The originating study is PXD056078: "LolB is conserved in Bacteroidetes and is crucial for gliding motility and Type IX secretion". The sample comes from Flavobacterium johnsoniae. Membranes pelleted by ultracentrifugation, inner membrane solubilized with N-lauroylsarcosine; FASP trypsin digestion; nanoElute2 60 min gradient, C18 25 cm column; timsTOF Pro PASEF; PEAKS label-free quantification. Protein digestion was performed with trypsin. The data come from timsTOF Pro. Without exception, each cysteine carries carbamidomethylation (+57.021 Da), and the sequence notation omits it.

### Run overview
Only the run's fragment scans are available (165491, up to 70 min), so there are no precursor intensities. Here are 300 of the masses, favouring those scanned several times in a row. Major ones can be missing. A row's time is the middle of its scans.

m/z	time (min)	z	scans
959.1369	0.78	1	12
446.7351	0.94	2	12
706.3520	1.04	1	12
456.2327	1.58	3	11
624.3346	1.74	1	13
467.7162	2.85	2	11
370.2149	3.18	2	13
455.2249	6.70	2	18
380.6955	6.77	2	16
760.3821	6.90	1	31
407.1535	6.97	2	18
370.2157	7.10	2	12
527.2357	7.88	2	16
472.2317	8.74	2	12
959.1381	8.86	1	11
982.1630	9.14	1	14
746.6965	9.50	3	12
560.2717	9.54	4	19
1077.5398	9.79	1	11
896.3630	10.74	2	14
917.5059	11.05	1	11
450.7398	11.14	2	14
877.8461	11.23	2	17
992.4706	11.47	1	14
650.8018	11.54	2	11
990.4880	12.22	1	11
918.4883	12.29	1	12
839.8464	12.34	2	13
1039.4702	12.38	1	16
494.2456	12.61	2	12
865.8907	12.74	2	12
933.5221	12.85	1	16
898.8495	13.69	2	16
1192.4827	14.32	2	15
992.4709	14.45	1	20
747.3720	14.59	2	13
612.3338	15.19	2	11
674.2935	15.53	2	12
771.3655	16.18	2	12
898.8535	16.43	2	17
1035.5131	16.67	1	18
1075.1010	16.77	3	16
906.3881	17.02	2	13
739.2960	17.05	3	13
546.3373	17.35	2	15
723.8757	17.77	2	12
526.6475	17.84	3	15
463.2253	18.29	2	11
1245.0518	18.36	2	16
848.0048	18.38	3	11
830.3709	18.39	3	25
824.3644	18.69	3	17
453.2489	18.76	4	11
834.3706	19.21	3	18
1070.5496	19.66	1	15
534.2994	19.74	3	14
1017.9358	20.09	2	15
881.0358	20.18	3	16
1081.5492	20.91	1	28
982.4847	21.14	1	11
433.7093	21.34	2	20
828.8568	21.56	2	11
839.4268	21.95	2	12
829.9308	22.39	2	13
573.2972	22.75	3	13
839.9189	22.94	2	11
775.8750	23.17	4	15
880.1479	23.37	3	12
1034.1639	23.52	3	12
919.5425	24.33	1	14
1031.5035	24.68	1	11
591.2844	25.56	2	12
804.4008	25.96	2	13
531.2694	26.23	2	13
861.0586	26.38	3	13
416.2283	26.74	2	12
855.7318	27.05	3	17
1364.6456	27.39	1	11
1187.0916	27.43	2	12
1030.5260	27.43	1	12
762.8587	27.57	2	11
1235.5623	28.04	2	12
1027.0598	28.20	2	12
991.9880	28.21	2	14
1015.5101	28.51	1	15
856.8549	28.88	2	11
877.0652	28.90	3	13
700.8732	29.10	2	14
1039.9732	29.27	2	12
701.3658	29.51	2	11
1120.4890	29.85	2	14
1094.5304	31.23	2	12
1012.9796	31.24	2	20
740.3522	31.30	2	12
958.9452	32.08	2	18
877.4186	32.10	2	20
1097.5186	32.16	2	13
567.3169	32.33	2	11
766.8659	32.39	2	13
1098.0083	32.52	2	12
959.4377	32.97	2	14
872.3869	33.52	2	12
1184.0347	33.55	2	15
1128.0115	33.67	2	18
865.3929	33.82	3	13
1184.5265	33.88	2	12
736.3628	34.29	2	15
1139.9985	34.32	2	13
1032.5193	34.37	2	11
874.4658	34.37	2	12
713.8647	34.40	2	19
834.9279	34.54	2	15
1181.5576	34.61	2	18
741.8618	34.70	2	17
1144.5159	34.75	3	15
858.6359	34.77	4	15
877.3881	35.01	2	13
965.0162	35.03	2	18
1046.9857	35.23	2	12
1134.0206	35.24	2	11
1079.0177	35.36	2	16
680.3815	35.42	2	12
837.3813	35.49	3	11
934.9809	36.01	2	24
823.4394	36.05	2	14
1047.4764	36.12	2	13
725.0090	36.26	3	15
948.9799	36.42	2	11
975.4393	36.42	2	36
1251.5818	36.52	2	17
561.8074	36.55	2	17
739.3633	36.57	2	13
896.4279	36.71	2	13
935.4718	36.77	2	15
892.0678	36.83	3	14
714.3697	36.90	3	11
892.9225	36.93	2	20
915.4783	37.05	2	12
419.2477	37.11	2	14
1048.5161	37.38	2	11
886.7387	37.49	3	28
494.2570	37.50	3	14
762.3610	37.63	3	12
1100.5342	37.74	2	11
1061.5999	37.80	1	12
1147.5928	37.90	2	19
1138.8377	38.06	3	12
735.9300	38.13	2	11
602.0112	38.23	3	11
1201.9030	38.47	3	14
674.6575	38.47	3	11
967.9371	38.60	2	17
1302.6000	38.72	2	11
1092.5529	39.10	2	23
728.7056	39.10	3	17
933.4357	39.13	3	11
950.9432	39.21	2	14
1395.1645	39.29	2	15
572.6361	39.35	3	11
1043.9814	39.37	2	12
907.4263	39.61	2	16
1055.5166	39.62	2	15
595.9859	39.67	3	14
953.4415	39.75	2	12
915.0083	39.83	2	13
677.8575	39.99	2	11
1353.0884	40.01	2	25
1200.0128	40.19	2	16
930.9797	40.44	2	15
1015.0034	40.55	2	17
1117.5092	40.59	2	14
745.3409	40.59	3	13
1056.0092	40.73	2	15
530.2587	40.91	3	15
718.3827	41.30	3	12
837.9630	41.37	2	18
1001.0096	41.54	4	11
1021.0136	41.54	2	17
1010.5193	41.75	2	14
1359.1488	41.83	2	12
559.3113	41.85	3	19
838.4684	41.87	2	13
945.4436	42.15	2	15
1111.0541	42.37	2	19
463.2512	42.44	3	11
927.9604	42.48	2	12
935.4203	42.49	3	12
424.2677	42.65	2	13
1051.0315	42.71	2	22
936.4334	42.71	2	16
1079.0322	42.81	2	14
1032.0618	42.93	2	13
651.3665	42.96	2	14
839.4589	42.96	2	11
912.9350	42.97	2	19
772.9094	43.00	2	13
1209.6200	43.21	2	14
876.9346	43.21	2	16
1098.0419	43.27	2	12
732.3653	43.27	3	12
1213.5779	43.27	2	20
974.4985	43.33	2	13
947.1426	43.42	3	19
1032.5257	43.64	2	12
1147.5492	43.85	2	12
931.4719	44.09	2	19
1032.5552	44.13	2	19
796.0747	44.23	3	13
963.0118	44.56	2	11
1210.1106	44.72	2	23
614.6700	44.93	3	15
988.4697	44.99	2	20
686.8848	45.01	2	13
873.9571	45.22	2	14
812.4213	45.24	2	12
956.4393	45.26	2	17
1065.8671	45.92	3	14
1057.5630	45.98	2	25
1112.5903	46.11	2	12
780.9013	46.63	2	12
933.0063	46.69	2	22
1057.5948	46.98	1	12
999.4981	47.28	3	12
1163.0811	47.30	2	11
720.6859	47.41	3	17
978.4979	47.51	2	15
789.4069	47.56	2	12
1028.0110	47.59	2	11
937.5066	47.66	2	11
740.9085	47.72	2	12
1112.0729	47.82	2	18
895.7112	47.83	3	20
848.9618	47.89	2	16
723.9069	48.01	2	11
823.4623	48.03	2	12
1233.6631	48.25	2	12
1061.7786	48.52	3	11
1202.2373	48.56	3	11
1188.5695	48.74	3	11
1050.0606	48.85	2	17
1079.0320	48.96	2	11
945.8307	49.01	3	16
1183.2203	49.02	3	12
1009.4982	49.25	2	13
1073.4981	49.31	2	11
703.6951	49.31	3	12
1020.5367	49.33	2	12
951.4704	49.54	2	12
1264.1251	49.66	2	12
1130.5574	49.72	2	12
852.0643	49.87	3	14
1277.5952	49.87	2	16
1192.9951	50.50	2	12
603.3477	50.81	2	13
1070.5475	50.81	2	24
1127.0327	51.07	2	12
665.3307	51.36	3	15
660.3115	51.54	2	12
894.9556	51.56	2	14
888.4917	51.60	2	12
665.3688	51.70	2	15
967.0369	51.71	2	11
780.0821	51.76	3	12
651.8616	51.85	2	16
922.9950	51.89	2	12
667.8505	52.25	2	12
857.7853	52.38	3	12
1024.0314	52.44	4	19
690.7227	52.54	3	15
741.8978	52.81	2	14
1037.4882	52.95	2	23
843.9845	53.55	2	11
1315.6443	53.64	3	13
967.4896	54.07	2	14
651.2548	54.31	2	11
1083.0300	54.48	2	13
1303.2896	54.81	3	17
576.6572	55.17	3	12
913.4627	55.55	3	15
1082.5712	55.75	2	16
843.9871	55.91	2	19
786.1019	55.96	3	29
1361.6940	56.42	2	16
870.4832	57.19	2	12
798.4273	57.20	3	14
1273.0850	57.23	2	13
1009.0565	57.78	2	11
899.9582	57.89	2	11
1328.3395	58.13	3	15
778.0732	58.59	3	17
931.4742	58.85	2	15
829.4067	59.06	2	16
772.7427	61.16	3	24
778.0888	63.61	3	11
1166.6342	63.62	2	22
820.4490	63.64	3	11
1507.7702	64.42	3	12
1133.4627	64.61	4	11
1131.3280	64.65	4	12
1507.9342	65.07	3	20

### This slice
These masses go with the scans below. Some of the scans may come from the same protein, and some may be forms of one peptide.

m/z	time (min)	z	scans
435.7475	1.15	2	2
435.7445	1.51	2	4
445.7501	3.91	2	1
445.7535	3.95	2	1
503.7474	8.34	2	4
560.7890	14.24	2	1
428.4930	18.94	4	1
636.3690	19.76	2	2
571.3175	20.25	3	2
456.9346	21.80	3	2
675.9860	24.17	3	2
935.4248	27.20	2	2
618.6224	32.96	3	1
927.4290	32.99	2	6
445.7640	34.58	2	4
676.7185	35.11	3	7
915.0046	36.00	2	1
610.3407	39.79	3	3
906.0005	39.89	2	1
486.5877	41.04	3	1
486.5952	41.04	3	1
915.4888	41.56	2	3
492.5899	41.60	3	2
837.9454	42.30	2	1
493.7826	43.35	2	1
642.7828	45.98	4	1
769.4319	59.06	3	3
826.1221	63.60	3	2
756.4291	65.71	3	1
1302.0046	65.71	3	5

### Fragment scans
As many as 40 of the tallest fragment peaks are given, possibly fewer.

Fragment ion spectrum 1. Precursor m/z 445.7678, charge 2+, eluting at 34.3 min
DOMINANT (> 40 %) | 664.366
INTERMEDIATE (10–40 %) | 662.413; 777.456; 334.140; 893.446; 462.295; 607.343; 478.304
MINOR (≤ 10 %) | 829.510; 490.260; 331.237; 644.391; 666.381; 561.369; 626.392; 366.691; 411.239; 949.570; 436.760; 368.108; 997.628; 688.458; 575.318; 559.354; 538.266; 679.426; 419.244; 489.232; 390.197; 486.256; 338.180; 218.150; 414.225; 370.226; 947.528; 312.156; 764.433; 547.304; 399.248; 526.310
Possible peptides: {"LIGEFIAK": "99%"}
Protein: 4Fe-4S ferredoxin, iron-sulfur binding domain protein (Fjoh_1635, A5FJF2)
Ions assigned: y6 at 664.366; y7 at 777.456; int. GEF at 334.140; y5 at 607.343; y4 at 478.304; y3 at 331.237; prec-H2O++ at 436.760; y2 at 218.150

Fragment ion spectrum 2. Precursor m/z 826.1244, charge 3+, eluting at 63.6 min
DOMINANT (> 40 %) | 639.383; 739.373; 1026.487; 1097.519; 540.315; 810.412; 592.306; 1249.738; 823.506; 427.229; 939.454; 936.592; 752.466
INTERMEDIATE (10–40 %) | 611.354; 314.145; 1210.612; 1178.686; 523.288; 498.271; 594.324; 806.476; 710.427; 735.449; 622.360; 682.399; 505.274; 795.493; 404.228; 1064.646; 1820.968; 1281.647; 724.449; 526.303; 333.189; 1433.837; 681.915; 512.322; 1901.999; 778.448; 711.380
Possible peptides: {"NAQLLVLAINQALASEAFTTAGTR with an M+3 precursor": "99%"}
Protein: a variant or close relative of 4Fe-4S ferredoxin, iron-sulfur binding domain protein (Fjoh_1635, A5FJF2)
Ions assigned: b6 at 639.383; b5 at 540.315; b12 at 1249.738; b8 at 823.506; b4 at 427.229; b9 at 936.592; b7 at 752.466; b3 at 314.145; b11 at 1178.686; b5-NH3 at 523.288; b8-NH3 at 806.476; b7-NH3 at 735.449; b6-NH3 at 622.360; y5 at 505.274; y4 at 404.228; y3 at 333.189; b14 at 1433.837; a5 at 512.322

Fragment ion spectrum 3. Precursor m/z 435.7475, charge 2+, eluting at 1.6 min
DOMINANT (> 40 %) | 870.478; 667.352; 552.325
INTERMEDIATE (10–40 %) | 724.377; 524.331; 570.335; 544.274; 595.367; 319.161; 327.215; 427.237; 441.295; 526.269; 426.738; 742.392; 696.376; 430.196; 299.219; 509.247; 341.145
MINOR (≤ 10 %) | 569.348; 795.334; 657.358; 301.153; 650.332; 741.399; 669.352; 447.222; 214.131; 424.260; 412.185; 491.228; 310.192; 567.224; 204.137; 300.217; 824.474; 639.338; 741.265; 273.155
Possible peptides: {"GRIPQN[+0.9840]GK": "98%"}
Protein: 4Fe-4S ferredoxin, iron-sulfur binding domain protein (Fjoh_1635, A5FJF2)
Ions assigned: prec at 870.478; b6 at 667.352; b5 at 552.325; b7 at 724.377; a5 at 524.331; y5 at 544.274; y3 at 319.161; b3 at 327.215; prec-NH3++ at 427.237; prec-H2O++ at 426.738; a7 at 696.376; y4-NH3 at 430.196; a3 at 299.219; int. PQN[+0.9840] at 341.145; y6 at 657.358; y3-H2O at 301.153; b6-NH3 at 650.332; y4 at 447.222; b2 at 214.131; b4 at 424.260; b3-NH3 at 310.192; y2 at 204.137

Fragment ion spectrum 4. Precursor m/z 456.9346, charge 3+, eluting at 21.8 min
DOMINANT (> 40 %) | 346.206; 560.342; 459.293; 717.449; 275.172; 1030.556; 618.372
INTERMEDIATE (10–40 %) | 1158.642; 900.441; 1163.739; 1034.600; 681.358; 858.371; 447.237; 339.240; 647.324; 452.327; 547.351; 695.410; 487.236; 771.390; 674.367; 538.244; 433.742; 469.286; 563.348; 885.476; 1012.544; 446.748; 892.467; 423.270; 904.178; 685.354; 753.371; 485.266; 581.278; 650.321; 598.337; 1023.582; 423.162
Possible peptides: {"PIKIENNTIAGAK": "99%"}
Protein: 4Fe-4S ferredoxin, iron-sulfur binding domain protein (Fjoh_1635, A5FJF2)
Ions assigned: y4 at 346.206; y6 at 560.342; y5 at 459.293; y3 at 275.172; y10 at 1030.556; y11 at 1158.642; y9-NH3 at 900.441; b8-NH3++ at 447.237; b3 at 339.240; b4 at 452.327; b6 at 695.410; y10-H2O at 1012.544; b8-H2O++ at 446.748; b9 at 1023.582

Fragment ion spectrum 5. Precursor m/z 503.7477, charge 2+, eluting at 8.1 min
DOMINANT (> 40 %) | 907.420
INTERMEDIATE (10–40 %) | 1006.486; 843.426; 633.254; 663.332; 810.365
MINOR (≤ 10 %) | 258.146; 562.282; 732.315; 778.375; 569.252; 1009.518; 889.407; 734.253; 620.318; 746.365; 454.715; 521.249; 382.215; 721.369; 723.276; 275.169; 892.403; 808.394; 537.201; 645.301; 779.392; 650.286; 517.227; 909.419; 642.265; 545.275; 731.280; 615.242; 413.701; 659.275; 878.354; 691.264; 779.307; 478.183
Possible peptides: {"VPM[+15.9949]TTADQK": "99%"}
Protein: 4Fe-4S ferredoxin, iron-sulfur binding domain protein (Fjoh_1635, A5FJF2)
Ions assigned: y8 at 907.420; prec at 1006.486; int. PM[+15.9949]TTAD at 633.254; y6 at 663.332; y7 at 810.365; y2-NH3 at 258.146; y5 at 562.282; b7 at 732.315; y8-H2O at 889.407; y7-CH4SO at 746.365; y2 at 275.169

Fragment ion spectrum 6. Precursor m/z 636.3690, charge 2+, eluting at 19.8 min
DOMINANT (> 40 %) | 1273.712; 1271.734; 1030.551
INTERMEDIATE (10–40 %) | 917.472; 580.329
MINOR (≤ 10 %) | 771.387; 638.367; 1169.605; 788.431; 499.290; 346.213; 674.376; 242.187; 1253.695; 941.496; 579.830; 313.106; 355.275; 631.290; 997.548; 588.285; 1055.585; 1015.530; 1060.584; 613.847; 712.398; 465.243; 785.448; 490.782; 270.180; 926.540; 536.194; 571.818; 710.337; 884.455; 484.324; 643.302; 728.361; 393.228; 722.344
Compared with scan 4, this peptide measures about 97.06 Da lighter. The peaks in common include that scan's y4 and y10. Moved by the same mass: scan 4's b3 to 242.187 (b2 here), b4 to 355.275 (b3 here), b9 to 926.540 (b8 here).
Possible peptides: {"IKIENNTIAGAK": "99%"}
Protein: 4Fe-4S ferredoxin, iron-sulfur binding domain protein (Fjoh_1635, A5FJF2)
Ions assigned: prec at 1271.734; y10 at 1030.551; y9 at 917.472; y8-NH3 at 771.387; y8 at 788.431; b9++ at 499.290; y4 at 346.213; y7 at 674.376; b2 at 242.187; y11++ at 579.830; b3 at 355.275; b9 at 997.548; b6 at 712.398; b9-NH3++ at 490.782; b8 at 926.540

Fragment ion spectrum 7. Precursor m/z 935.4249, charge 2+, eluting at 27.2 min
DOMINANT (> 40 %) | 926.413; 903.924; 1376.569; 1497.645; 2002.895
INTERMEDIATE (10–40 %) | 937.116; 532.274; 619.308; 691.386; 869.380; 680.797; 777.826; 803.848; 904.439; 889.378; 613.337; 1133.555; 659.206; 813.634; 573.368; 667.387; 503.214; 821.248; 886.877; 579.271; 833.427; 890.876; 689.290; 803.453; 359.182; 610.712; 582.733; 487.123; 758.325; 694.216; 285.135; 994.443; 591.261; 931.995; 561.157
Possible peptides: {"HFQFESNM[+15.9949]TLSGAAADK": "90%"}
Protein: 4Fe-4S ferredoxin, iron-sulfur binding domain protein (Fjoh_1635, A5FJF2)
Ions assigned: prec-H2O++ at 926.413; y6 at 532.274; y7 at 619.308; y9 at 833.427; b12-H2O++ at 689.290; b6-H2O at 758.325; b2 at 285.135

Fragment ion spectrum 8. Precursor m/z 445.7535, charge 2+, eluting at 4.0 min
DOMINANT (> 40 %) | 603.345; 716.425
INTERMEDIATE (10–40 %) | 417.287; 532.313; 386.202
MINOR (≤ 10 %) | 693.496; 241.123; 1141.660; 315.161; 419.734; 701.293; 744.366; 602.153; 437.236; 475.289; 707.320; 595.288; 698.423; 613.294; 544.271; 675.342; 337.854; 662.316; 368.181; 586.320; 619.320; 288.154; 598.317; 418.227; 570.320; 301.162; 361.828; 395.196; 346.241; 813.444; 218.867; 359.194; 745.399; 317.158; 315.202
Possible peptides: {"SSLADAKAK": "99%"}
Protein: 4Fe-4S ferredoxin, iron-sulfur binding domain protein (Fjoh_1635, A5FJF2)
Ions assigned: y6 at 603.345; y7 at 716.425; y4 at 417.287; y5 at 532.313; int. ADAK at 386.202; prec-NH3++ at 437.236; y7-H2O at 698.423; y6-NH3 at 586.320; b3 at 288.154; y3 at 346.241; b4 at 359.194

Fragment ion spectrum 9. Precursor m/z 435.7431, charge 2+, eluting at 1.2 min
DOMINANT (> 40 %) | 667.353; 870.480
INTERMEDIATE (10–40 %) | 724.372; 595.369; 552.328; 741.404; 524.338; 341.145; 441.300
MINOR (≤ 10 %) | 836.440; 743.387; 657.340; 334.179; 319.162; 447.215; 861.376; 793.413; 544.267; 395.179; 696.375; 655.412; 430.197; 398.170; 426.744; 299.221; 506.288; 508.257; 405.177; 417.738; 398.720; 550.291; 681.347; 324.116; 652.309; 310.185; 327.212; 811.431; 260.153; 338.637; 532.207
Same precursor as scan 3 and at about the same time. Shared peaks include scan 3's b3, b5, b6, b7, y3, y4 and y5.
Possible peptides: {"GRIPQN[+0.9840]GK": "98%"}
Protein: 4Fe-4S ferredoxin, iron-sulfur binding domain protein (Fjoh_1635, A5FJF2)
Ions assigned: b6 at 667.353; prec at 870.480; b7 at 724.372; b5 at 552.328; int. PQN[+0.9840] at 341.145; b6++ at 334.179; y3 at 319.162; y4 at 447.215; y5 at 544.267; a7 at 696.375; y4-NH3 at 430.197; prec-H2O++ at 426.744; a3 at 299.221; y7-NH3++ at 398.720; b3-NH3 at 310.185; b3 at 327.212

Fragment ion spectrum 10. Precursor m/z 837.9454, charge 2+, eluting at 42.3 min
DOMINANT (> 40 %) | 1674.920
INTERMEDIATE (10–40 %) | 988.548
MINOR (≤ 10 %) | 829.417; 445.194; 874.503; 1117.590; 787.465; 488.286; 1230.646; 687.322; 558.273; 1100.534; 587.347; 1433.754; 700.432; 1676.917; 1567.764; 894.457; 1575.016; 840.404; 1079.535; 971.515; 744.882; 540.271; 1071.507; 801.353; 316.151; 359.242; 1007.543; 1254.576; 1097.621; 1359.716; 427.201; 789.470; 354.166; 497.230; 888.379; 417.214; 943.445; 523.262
Possible peptides: {"SVEELENSSIVEALR": "90%"}
Protein: 4Fe-4S ferredoxin, iron-sulfur binding domain protein (Fjoh_1635, A5FJF2)
Ions assigned: y9 at 988.548; prec-NH3++ at 829.417; b4 at 445.194; y8 at 874.503; y10 at 1117.590; y7 at 787.465; y4 at 488.286; y11 at 1230.646; b6 at 687.322; b5 at 558.273; y5 at 587.347; y6 at 700.432; y9-NH3 at 971.515; y13++ at 744.882; b5-H2O at 540.271; b7 at 801.353; b3 at 316.151; y3 at 359.242; y12 at 1359.716; b8 at 888.379

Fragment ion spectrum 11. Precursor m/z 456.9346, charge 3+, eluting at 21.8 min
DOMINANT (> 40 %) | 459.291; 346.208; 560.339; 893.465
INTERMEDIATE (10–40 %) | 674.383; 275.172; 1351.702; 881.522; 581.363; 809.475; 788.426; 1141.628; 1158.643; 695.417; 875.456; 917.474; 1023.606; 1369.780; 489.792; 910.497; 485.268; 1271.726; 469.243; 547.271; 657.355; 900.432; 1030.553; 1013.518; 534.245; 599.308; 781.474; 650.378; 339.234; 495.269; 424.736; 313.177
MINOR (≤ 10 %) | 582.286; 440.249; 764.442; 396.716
The same precursor as scan 4 and at about the same time. Shared peaks include scan 4's b3, b6, y3, y4, y5, y6, y10 and y11.
Possible peptides: {"PIKIENNTIAGAK": "99%"}
Protein: 4Fe-4S ferredoxin, iron-sulfur binding domain protein (Fjoh_1635, A5FJF2)
Ions assigned: y5 at 459.291; y4 at 346.208; y6 at 560.339; b8-NH3 at 893.465; y7 at 674.383; y3 at 275.172; b5 at 581.363; y8 at 788.426; y11-NH3 at 1141.628; y11 at 1158.643; b6 at 695.417; y9 at 917.474; b8 at 910.497; int. KIEN at 485.268; y12 at 1271.726; y7-NH3 at 657.355; y9-NH3 at 900.432; y10 at 1030.553; y10-NH3 at 1013.518; b3 at 339.234; b7-NH3++ at 396.716

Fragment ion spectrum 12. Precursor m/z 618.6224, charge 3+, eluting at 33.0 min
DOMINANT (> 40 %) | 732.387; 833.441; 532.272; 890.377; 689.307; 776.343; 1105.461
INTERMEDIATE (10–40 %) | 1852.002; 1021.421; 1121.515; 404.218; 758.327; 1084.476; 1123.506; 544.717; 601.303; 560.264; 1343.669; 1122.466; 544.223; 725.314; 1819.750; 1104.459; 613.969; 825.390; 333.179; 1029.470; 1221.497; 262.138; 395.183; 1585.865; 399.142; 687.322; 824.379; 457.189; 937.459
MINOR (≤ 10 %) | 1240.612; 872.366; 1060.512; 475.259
Possible peptides: {"HFQFESNMTLSGAAADK": "99%"}
Protein: 4Fe-4S ferredoxin, iron-sulfur binding domain protein (Fjoh_1635, A5FJF2)
Ions assigned: y8 at 732.387; y9 at 833.441; y6 at 532.272; b7 at 890.377; b5 at 689.307; b6 at 776.343; b9-NH3 at 1105.461; b8 at 1021.421; y4 at 404.218; b6-H2O at 758.327; y7-H2O at 601.303; b4 at 560.264; b9 at 1122.466; b9-H2O at 1104.459; y3 at 333.179; y2 at 262.138; b3-H2O at 395.183; b7-H2O at 872.366; y11-H2O at 1060.512; y5 at 475.259

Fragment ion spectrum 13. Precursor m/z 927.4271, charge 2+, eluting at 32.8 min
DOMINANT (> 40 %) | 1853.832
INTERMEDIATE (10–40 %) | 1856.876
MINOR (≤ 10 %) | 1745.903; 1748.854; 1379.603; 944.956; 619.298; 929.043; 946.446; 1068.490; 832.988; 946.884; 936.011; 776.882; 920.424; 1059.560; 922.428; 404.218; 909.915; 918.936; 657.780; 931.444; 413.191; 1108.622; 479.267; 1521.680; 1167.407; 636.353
Possible peptides: {"HFQFESNMTLSGAAADK": "90%"}
Protein: 4Fe-4S ferredoxin, iron-sulfur binding domain protein (Fjoh_1635, A5FJF2)
Ions assigned: b12 at 1379.603; y7 at 619.298; y4 at 404.218; b3 at 413.191; b14 at 1521.680

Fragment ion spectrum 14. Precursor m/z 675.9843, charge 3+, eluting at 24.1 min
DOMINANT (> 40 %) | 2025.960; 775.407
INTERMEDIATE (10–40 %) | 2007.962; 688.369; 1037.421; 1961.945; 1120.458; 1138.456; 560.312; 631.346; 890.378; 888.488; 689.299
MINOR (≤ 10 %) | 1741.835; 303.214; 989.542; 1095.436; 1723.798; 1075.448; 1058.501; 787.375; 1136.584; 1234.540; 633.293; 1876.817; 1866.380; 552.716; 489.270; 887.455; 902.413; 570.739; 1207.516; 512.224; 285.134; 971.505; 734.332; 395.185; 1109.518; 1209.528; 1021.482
Compared with scan 7, the neutral mass is about 156.10 Da heavier. Recurring here: that scan's b2. Shifted by that mass: that scan's y6 to 688.369 (y7 here), y7 to 775.407 (y8 here), y9 to 989.542 (y10 here).
Possible peptides: {"HFQFESNM[+15.9949]TLSGAAADKR": "99%"}
Protein: 4Fe-4S ferredoxin, iron-sulfur binding domain protein (Fjoh_1635, A5FJF2)
Ions assigned: y8 at 775.407; y7 at 688.369; b8 at 1037.421; b9-H2O at 1120.458; b9 at 1138.456; y5 at 560.312; y6 at 631.346; b7 at 890.378; y9 at 888.488; b5 at 689.299; y16 at 1741.835; y2 at 303.214; y10 at 989.542; y16-H2O at 1723.798; y11 at 1136.584; b10-NH3 at 1234.540; y4 at 489.270; b2 at 285.134; b3-H2O at 395.185

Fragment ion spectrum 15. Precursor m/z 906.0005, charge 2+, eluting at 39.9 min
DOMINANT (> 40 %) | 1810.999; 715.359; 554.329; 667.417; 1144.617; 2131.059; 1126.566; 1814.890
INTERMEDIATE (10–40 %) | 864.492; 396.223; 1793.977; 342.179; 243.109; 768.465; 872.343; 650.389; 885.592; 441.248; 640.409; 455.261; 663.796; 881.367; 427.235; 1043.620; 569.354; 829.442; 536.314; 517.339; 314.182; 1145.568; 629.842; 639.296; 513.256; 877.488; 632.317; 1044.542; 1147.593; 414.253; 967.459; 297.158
Possible peptides: unknown

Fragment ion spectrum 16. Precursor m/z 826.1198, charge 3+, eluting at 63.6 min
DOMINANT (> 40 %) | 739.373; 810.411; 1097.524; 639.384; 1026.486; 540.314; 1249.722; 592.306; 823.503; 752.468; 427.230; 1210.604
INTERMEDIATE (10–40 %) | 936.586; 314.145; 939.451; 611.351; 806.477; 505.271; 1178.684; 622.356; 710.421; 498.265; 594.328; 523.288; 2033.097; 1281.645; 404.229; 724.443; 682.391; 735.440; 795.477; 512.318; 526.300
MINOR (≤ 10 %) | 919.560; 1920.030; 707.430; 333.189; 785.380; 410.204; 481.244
Possible peptides: {"NAQLLVLAINQALASEAFTTAGTR with an M+3 precursor": "98%"}
Protein: a variant or close relative of 4Fe-4S ferredoxin, iron-sulfur binding domain protein (Fjoh_1635, A5FJF2)
Ions assigned: b6 at 639.384; b5 at 540.314; b12 at 1249.722; b8 at 823.503; b7 at 752.468; b4 at 427.230; b9 at 936.586; b3 at 314.145; b8-NH3 at 806.477; y5 at 505.271; b11 at 1178.684; b6-NH3 at 622.356; b5-NH3 at 523.288; y4 at 404.229; b7-NH3 at 735.440; a5 at 512.318; b9-NH3 at 919.560; y3 at 333.189; b4-NH3 at 410.204

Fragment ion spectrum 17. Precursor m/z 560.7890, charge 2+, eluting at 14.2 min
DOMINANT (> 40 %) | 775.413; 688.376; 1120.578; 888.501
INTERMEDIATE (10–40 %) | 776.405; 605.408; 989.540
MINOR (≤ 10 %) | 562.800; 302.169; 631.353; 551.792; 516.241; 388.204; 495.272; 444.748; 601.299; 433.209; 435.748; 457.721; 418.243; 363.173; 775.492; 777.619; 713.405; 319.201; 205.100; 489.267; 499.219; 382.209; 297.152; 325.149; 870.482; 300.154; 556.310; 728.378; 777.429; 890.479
Against scan 14, the neutral mass is about 905.37 Da lighter. Recurring here: scan 14's y6, y7, y8, y9 and y10.
Possible peptides: {"MTLSGAAADKR": "99%"}
Protein: 4Fe-4S ferredoxin, iron-sulfur binding domain protein (Fjoh_1635, A5FJF2)
Ions assigned: y8 at 775.413; y7 at 688.376; prec at 1120.578; y9 at 888.501; y10 at 989.540; int. TLS at 302.169; y6 at 631.353; prec-H2O++ at 551.792; y8++ at 388.204; y10++ at 495.272; y9++ at 444.748; b4 at 433.209; y9-H2O++ at 435.748; y3 at 418.243; a2 at 205.100; y9-H2O at 870.482

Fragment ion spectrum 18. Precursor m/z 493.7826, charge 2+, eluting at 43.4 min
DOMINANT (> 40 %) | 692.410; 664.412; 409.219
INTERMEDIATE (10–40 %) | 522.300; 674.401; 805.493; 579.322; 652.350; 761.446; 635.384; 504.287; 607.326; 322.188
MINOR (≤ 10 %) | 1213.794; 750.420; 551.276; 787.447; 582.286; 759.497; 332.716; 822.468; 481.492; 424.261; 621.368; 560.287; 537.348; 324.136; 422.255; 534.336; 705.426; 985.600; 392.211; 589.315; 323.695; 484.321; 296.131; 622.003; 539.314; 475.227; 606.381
Possible peptides: {"IHASILGLY": "90%"}
Protein: 4Fe-4S ferredoxin, iron-sulfur binding domain protein (Fjoh_1635, A5FJF2)
Ions assigned: b7 at 692.410; a7 at 664.412; b4 at 409.219; b5 at 522.300; b7-H2O at 674.401; b8 at 805.493; b6 at 635.384; b5-H2O at 504.287; b3 at 322.188

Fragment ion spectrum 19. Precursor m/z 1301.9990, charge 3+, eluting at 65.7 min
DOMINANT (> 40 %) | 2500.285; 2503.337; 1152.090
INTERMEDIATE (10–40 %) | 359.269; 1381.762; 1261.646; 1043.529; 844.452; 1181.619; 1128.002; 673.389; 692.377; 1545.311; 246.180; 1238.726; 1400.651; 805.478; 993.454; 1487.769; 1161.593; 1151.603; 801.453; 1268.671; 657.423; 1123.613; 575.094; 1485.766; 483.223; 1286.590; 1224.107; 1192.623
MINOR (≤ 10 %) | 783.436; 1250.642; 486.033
Possible peptides: {"SIPYVLQPEQIIPGVADYYATTVFDGFDFANLLVK": "60%"}
Protein: 4Fe-4S ferredoxin, iron-sulfur binding domain protein (Fjoh_1635, A5FJF2), if the peptide is right
Ions assigned: y3 at 359.269; b12 at 1381.762; b6 at 673.389; y2 at 246.180; b7 at 801.453; b11 at 1268.671; y6 at 657.423; y10 at 1123.613; b7-H2O at 783.436

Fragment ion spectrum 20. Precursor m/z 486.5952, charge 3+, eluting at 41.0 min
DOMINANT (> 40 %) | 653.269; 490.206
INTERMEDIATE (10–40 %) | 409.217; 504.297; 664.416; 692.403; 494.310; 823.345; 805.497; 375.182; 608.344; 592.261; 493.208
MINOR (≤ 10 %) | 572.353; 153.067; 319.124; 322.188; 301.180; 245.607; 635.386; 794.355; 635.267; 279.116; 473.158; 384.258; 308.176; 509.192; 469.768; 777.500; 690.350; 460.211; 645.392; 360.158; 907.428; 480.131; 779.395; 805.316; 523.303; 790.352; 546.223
Against scan 18, the neutral mass is about 471.21 Da heavier. Recurring here: scan 18's b3, b4, b6, b7 and b8.
Possible peptides: {"IHASILGLYDS[-18.0106]MR": "75%", "IHASILGLYD[-18.0106]SMR": "10%"}
These differ only in where the modification sits.
Protein: 4Fe-4S ferredoxin, iron-sulfur binding domain protein (Fjoh_1635, A5FJF2)
Ions assigned under the best match: y5 at 653.269; y4 at 490.206; b4 at 409.217; b5-H2O at 504.297; a7 at 664.416; b7 at 692.403; b8 at 805.497; y3 at 375.182; b3 at 322.188; y4++ at 245.607; b6 at 635.386; y5-H2O at 635.267; a8 at 777.500

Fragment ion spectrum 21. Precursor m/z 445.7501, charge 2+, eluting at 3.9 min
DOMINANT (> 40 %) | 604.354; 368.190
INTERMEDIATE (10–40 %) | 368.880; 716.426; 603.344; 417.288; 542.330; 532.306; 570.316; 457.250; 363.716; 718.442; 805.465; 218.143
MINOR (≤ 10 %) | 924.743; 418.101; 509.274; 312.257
Same precursor as scan 8 and at about the same time. The peaks in common include scan 8's y4, y5, y6 and y7.
Possible peptides: {"SSLADAKAK": "99%"}
Protein: 4Fe-4S ferredoxin, iron-sulfur binding domain protein (Fjoh_1635, A5FJF2)
Ions assigned: y7 at 716.426; y6 at 603.344; y4 at 417.288; y5 at 532.306

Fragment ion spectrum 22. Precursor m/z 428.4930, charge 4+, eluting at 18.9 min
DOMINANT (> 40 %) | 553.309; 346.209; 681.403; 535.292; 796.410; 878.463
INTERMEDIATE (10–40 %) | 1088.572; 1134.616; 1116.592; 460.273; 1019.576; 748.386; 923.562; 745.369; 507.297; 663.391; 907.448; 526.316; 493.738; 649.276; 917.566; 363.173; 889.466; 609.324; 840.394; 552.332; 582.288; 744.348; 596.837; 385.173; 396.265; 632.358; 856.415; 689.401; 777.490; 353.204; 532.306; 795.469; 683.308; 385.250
Possible peptides: {"EGRPIKIENNTIAGAK": "60%"}
Protein: 4Fe-4S ferredoxin, iron-sulfur binding domain protein (Fjoh_1635, A5FJF2), if the peptide is right
Ions assigned: b5 at 553.309; y4 at 346.209; b6 at 681.403; b5-H2O at 535.292; b9-H2O at 1019.576; b6-H2O at 663.391

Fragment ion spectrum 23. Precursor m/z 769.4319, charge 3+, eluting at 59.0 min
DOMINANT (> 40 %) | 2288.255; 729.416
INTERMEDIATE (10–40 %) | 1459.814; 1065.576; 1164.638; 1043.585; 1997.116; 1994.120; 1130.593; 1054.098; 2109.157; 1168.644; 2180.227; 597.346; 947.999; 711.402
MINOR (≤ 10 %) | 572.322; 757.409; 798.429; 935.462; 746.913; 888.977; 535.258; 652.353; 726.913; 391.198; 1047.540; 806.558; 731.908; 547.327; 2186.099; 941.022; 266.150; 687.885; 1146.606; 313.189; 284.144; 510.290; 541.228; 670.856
Possible peptides: {"QALVQIYNIVVGASVPVSLDAK, carrying a sodium ion in place of a proton (+21.982 Da) at an undetermined site": "40%"}
Protein: 4Fe-4S ferredoxin, iron-sulfur binding domain protein (Fjoh_1635, A5FJF2), if the peptide is right
Ions assigned: y11 at 1065.576; y12 at 1164.638; b9 at 1043.585; y19 at 1994.120; y20++ at 1054.098; y18++ at 947.999; int. IYN at 391.198; y11-H2O at 1047.540; y12-H2O at 1146.606; b3 at 313.189

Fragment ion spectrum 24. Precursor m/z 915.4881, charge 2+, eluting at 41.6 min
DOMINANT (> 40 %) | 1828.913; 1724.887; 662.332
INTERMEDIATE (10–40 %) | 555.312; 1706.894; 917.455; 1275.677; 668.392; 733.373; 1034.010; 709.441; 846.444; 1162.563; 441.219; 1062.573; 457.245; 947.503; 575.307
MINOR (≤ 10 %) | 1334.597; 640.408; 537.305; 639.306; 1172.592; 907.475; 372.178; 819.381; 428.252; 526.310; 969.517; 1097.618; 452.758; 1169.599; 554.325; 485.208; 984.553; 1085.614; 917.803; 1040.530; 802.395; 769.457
Possible peptides: {"GGQ[+0.9840]VVLLTNTLASPTTEK": "85%"}
Protein: 4Fe-4S ferredoxin, iron-sulfur binding domain protein (Fjoh_1635, A5FJF2)
Ions assigned: y6 at 662.332; b6 at 555.312; y12 at 1275.677; b7 at 668.392; y7 at 733.373; y8 at 846.444; y9 at 947.503; y5 at 575.307; b6-H2O at 537.305; b11 at 1097.618; b10 at 984.553; b8 at 769.457

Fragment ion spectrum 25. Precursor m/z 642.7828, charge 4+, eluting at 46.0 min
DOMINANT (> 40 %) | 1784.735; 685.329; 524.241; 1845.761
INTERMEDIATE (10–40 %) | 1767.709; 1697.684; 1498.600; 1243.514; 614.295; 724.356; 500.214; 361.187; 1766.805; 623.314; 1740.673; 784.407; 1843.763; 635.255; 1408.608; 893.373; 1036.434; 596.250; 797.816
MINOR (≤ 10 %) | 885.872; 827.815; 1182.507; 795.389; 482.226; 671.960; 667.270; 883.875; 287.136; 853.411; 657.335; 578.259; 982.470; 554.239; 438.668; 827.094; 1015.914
Possible peptides: {"HVVYDAVSSSDALDAFETVYGER plus a calcium ion in place of two protons (+37.947 Da), site not determined": "40%"}
Protein: 4Fe-4S ferredoxin, iron-sulfur binding domain protein (Fjoh_1635, A5FJF2), if the peptide is right
Ions assigned: y16 at 1784.735; b6 at 685.329; y4 at 524.241; y16-NH3 at 1767.709; y15 at 1697.684; b5 at 614.295; y6 at 724.356; y3 at 361.187; y5 at 623.314; b7 at 784.407; b12++ at 635.255; y16-H2O++ at 883.875; y2-NH3 at 287.136; y7 at 853.411; a6 at 657.335; y8-H2O at 982.470

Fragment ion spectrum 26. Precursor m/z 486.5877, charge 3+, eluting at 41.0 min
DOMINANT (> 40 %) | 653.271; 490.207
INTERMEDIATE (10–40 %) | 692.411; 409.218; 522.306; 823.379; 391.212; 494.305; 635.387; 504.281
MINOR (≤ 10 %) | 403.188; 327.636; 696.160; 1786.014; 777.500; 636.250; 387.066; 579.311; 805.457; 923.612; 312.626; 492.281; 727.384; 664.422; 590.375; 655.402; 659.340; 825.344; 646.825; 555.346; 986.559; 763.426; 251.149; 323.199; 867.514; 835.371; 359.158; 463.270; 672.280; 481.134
Possible peptides: {"IHASILGLYDS[-18.0106]MR": "45%", "IHASILGLYD[-18.0106]SMR": "40%"}
These differ only in where the modification sits.
Protein: 4Fe-4S ferredoxin, iron-sulfur binding domain protein (Fjoh_1635, A5FJF2)
Ions assigned under the best match: y5 at 653.271; y4 at 490.207; b7 at 692.411; b4 at 409.218; b5 at 522.306; y7 at 823.379; b4-H2O at 391.212; a5 at 494.305; b6 at 635.387; y7-H2O++ at 403.188; y5-NH3 at 636.250; b2 at 251.149

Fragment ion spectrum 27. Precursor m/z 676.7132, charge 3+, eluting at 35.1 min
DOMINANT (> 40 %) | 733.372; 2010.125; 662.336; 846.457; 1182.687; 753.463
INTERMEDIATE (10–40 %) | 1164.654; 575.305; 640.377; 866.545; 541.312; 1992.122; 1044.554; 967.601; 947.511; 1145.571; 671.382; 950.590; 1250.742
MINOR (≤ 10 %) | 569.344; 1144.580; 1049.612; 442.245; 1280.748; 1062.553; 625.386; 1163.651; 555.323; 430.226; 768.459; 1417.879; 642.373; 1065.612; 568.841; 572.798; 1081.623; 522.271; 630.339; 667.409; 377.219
Compared with scan 24, the neutral mass is about 198.16 Da heavier. Shared peaks include scan 24's y5, y6, y7, y8 and y9. Moved by the same mass: scan 24's b6 to 753.463 (b8 here), b7 to 866.545 (b9 here), b8 to 967.601 (b10 here), b10 to 1182.687 (b12 here).
Possible peptides: {"AKGGQVVLLTNTLASPTTEK": "99%"}
Protein: 4Fe-4S ferredoxin, iron-sulfur binding domain protein (Fjoh_1635, A5FJF2)
Ions assigned: y7 at 733.372; y6 at 662.336; y8 at 846.457; b12 at 1182.687; b8 at 753.463; y5 at 575.305; b7 at 640.377; b9 at 866.545; b6 at 541.312; b10 at 967.601; y9 at 947.511; y11-NH3 at 1145.571; y11-H2O at 1144.580; b5 at 442.245; y11-H2O++ at 572.798; b11 at 1081.623; y10-H2O++ at 522.271

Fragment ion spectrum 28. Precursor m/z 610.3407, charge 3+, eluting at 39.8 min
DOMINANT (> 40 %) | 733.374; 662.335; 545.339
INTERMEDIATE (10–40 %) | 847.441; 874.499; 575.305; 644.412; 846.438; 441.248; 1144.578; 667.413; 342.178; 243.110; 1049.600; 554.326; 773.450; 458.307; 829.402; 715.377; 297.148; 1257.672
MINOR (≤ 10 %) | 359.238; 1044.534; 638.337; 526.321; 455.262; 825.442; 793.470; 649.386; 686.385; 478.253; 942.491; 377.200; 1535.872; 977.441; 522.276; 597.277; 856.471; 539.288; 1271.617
Relative to scan 24, this peptide measures about 0.96 Da lighter. Shared peaks include that scan's y5, y6 and y7.
Possible peptides: {"GGQVVLLTNTLASPTTEK": "99%"}
Protein: 4Fe-4S ferredoxin, iron-sulfur binding domain protein (Fjoh_1635, A5FJF2)
Ions assigned: y7 at 733.374; y6 at 662.335; y5 at 575.305; b5 at 441.248; y11-H2O at 1144.578; b7 at 667.413; b4 at 342.178; b3 at 243.110; b6 at 554.326; y12-H2O at 1257.672; y10-NH3 at 1044.534; y12++ at 638.337; y13-NH3++ at 686.385; y4 at 478.253; y3 at 377.200; b16-H2O at 1535.872; y10-H2O++ at 522.276

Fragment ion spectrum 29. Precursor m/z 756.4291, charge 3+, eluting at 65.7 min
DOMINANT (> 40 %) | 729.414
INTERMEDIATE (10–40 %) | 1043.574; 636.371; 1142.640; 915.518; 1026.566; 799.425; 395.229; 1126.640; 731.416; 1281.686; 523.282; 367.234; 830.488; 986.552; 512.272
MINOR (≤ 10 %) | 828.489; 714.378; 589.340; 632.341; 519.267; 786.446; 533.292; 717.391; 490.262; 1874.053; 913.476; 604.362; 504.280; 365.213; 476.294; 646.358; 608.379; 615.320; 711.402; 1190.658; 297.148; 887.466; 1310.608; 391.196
Possible peptides: {"[-17.0265]-QALVQIYNIVVGASVPVSLDAK": "99%"}
Protein: 4Fe-4S ferredoxin, iron-sulfur binding domain protein (Fjoh_1635, A5FJF2)
Ions assigned: y7 at 729.414; y11 at 1043.574; b6 at 636.371; y12 at 1142.640; y9 at 915.518; b9 at 1026.566; b7 at 799.425; b4 at 395.229; b5 at 523.282; a4 at 367.234; y10 at 986.552; int. PVSLD at 512.272; y8 at 828.489; y5 at 533.292; b8 at 913.476; int. VQIY at 504.280; y7++ at 365.213; a6 at 608.379; y7-H2O at 711.402; int. IYN at 391.196

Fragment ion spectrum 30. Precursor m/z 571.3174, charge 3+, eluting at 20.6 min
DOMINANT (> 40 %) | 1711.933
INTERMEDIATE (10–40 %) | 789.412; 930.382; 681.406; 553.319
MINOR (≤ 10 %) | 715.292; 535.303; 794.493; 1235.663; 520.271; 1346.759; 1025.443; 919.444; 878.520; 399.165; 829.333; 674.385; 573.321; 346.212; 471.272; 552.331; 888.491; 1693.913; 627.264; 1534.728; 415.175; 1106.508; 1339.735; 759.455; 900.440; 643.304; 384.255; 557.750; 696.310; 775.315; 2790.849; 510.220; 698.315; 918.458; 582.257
Possible peptides: {"EGRPIKIEN[+0.9840]NTIAGAK": "85%"}
Protein: 4Fe-4S ferredoxin, iron-sulfur binding domain protein (Fjoh_1635, A5FJF2)
Ions assigned: prec at 1711.933; y8 at 789.412; b6 at 681.406; b5 at 553.319; b5-H2O at 535.303; b7 at 794.493; b11-H2O at 1235.663; y7 at 674.385; y4 at 346.212; y9-H2O at 900.440; y9 at 918.458

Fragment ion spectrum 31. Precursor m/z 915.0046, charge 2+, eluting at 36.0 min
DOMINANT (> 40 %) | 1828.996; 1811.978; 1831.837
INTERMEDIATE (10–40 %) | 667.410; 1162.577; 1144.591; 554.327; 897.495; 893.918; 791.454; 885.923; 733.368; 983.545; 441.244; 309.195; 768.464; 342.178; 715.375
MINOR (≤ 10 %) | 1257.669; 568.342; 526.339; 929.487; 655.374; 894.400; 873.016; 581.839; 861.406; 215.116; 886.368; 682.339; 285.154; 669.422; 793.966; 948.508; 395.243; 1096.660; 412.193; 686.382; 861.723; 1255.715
Same neutral mass as scan 28, in a different charge state, but 4 min earlier. The peaks in common include that scan's b4, b5, b6, b7 and y7.
Possible peptides: {"GGQVVLLTNTLASPTTEK": "90%"}
Protein: 4Fe-4S ferredoxin, iron-sulfur binding domain protein (Fjoh_1635, A5FJF2)
Ions assigned: prec at 1828.996; b7 at 667.410; y11 at 1162.577; y11-H2O at 1144.591; b6 at 554.327; y7 at 733.368; b10 at 983.545; b5 at 441.244; b8 at 768.464; b4 at 342.178; y12-H2O at 1257.669; y9-H2O at 929.487; a3 at 215.116; int. GQV at 285.154

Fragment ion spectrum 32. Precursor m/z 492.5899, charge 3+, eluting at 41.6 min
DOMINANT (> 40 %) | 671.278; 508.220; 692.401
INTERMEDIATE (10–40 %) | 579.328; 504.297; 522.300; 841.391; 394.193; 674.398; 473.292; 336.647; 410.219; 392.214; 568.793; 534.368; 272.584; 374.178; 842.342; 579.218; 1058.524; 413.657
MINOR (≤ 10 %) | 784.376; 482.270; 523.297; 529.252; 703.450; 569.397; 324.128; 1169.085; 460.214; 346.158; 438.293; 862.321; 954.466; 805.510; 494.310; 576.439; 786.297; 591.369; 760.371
Possible peptides: {"IHASILGLYDSMR": "90%"}
Protein: 4Fe-4S ferredoxin, iron-sulfur binding domain protein (Fjoh_1635, A5FJF2)
Ions assigned: y5 at 671.278; y4 at 508.220; b7 at 692.401; b5-H2O at 504.297; b5 at 522.300; y7 at 841.391; b7-H2O at 674.398; y10-H2O++ at 568.793; y6 at 784.376; y8 at 954.466

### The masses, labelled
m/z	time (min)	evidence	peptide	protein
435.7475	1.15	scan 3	GRIPQN[+0.9840]GK	4Fe-4S ferredoxin, iron-sulfur binding domain protein (A5FJF2)
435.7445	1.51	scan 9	GRIPQN[+0.9840]GK	4Fe-4S ferredoxin, iron-sulfur binding domain protein (A5FJF2)
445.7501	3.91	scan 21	SSLADAKAK	4Fe-4S ferredoxin, iron-sulfur binding domain protein (A5FJF2)
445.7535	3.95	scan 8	SSLADAKAK	4Fe-4S ferredoxin, iron-sulfur binding domain protein (A5FJF2)
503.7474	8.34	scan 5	VPM[+15.9949]TTADQK	4Fe-4S ferredoxin, iron-sulfur binding domain protein (A5FJF2)
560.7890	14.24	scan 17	MTLSGAAADKR	4Fe-4S ferredoxin, iron-sulfur binding domain protein (A5FJF2)
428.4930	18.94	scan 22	EGRPIKIENNTIAGAK (uncertain)	4Fe-4S ferredoxin, iron-sulfur binding domain protein (A5FJF2), if the peptide is right
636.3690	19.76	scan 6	IKIENNTIAGAK	4Fe-4S ferredoxin, iron-sulfur binding domain protein (A5FJF2)
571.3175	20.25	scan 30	EGRPIKIEN[+0.9840]NTIAGAK	4Fe-4S ferredoxin, iron-sulfur binding domain protein (A5FJF2)
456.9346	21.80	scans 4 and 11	PIKIENNTIAGAK	4Fe-4S ferredoxin, iron-sulfur binding domain protein (A5FJF2)
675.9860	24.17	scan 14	HFQFESNM[+15.9949]TLSGAAADKR	4Fe-4S ferredoxin, iron-sulfur binding domain protein (A5FJF2)
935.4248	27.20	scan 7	HFQFESNM[+15.9949]TLSGAAADK	4Fe-4S ferredoxin, iron-sulfur binding domain protein (A5FJF2)
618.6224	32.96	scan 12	HFQFESNMTLSGAAADK	4Fe-4S ferredoxin, iron-sulfur binding domain protein (A5FJF2)
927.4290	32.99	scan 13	HFQFESNMTLSGAAADK	4Fe-4S ferredoxin, iron-sulfur binding domain protein (A5FJF2)
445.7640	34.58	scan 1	LIGEFIAK	4Fe-4S ferredoxin, iron-sulfur binding domain protein (A5FJF2)
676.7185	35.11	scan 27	AKGGQVVLLTNTLASPTTEK	4Fe-4S ferredoxin, iron-sulfur binding domain protein (A5FJF2)
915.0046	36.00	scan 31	GGQVVLLTNTLASPTTEK	4Fe-4S ferredoxin, iron-sulfur binding domain protein (A5FJF2)
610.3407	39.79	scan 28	GGQVVLLTNTLASPTTEK	4Fe-4S ferredoxin, iron-sulfur binding domain protein (A5FJF2)
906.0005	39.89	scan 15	no label	-
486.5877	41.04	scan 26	IHASILGLYDS[-18.0106]MR (site uncertain)	4Fe-4S ferredoxin, iron-sulfur binding domain protein (A5FJF2)
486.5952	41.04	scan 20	IHASILGLYDS[-18.0106]MR (site uncertain)	4Fe-4S ferredoxin, iron-sulfur binding domain protein (A5FJF2)
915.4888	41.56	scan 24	GGQ[+0.9840]VVLLTNTLASPTTEK	4Fe-4S ferredoxin, iron-sulfur binding domain protein (A5FJF2)
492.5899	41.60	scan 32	IHASILGLYDSMR	4Fe-4S ferredoxin, iron-sulfur binding domain protein (A5FJF2)
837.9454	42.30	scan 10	SVEELENSSIVEALR	4Fe-4S ferredoxin, iron-sulfur binding domain protein (A5FJF2)
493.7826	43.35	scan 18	IHASILGLY	4Fe-4S ferredoxin, iron-sulfur binding domain protein (A5FJF2)
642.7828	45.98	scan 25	HVVYDAVSSSDALDAFETVYGER with a calcium ion in place of two protons (+37.947 Da); the site is not settled (only a guess)	4Fe-4S ferredoxin, iron-sulfur binding domain protein (A5FJF2), if the peptide is right
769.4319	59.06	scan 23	QALVQIYNIVVGASVPVSLDAK, carrying a sodium ion in place of a proton (+21.982 Da) at an undetermined site (only a guess)	4Fe-4S ferredoxin, iron-sulfur binding domain protein (A5FJF2), if the peptide is right
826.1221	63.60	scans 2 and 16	NAQLLVLAINQALASEAFTTAGTR with an M+3 precursor	a variant or close relative of 4Fe-4S ferredoxin, iron-sulfur binding domain protein (A5FJF2)
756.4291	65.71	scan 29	[-17.0265]-QALVQIYNIVVGASVPVSLDAK	4Fe-4S ferredoxin, iron-sulfur binding domain protein (A5FJF2)
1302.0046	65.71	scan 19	SIPYVLQPEQIIPGVADYYATTVFDGFDFANLLVK (uncertain)	4Fe-4S ferredoxin, iron-sulfur binding domain protein (A5FJF2), if the peptide is right

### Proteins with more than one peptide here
- Scans 1, 2, 3, 4, 5, 6, 7, 8, 9, 10, 11, 12, 13, 14, 16, 17, 18, 20, 21, 24, 26, 27, 28, 29, 30, 31 and 32: 17 peptides of 4Fe-4S ferredoxin, iron-sulfur binding domain protein (Fjoh_1635, A5FJF2) or of its close relatives. Scans 19, 22, 23 and 25 may belong here too.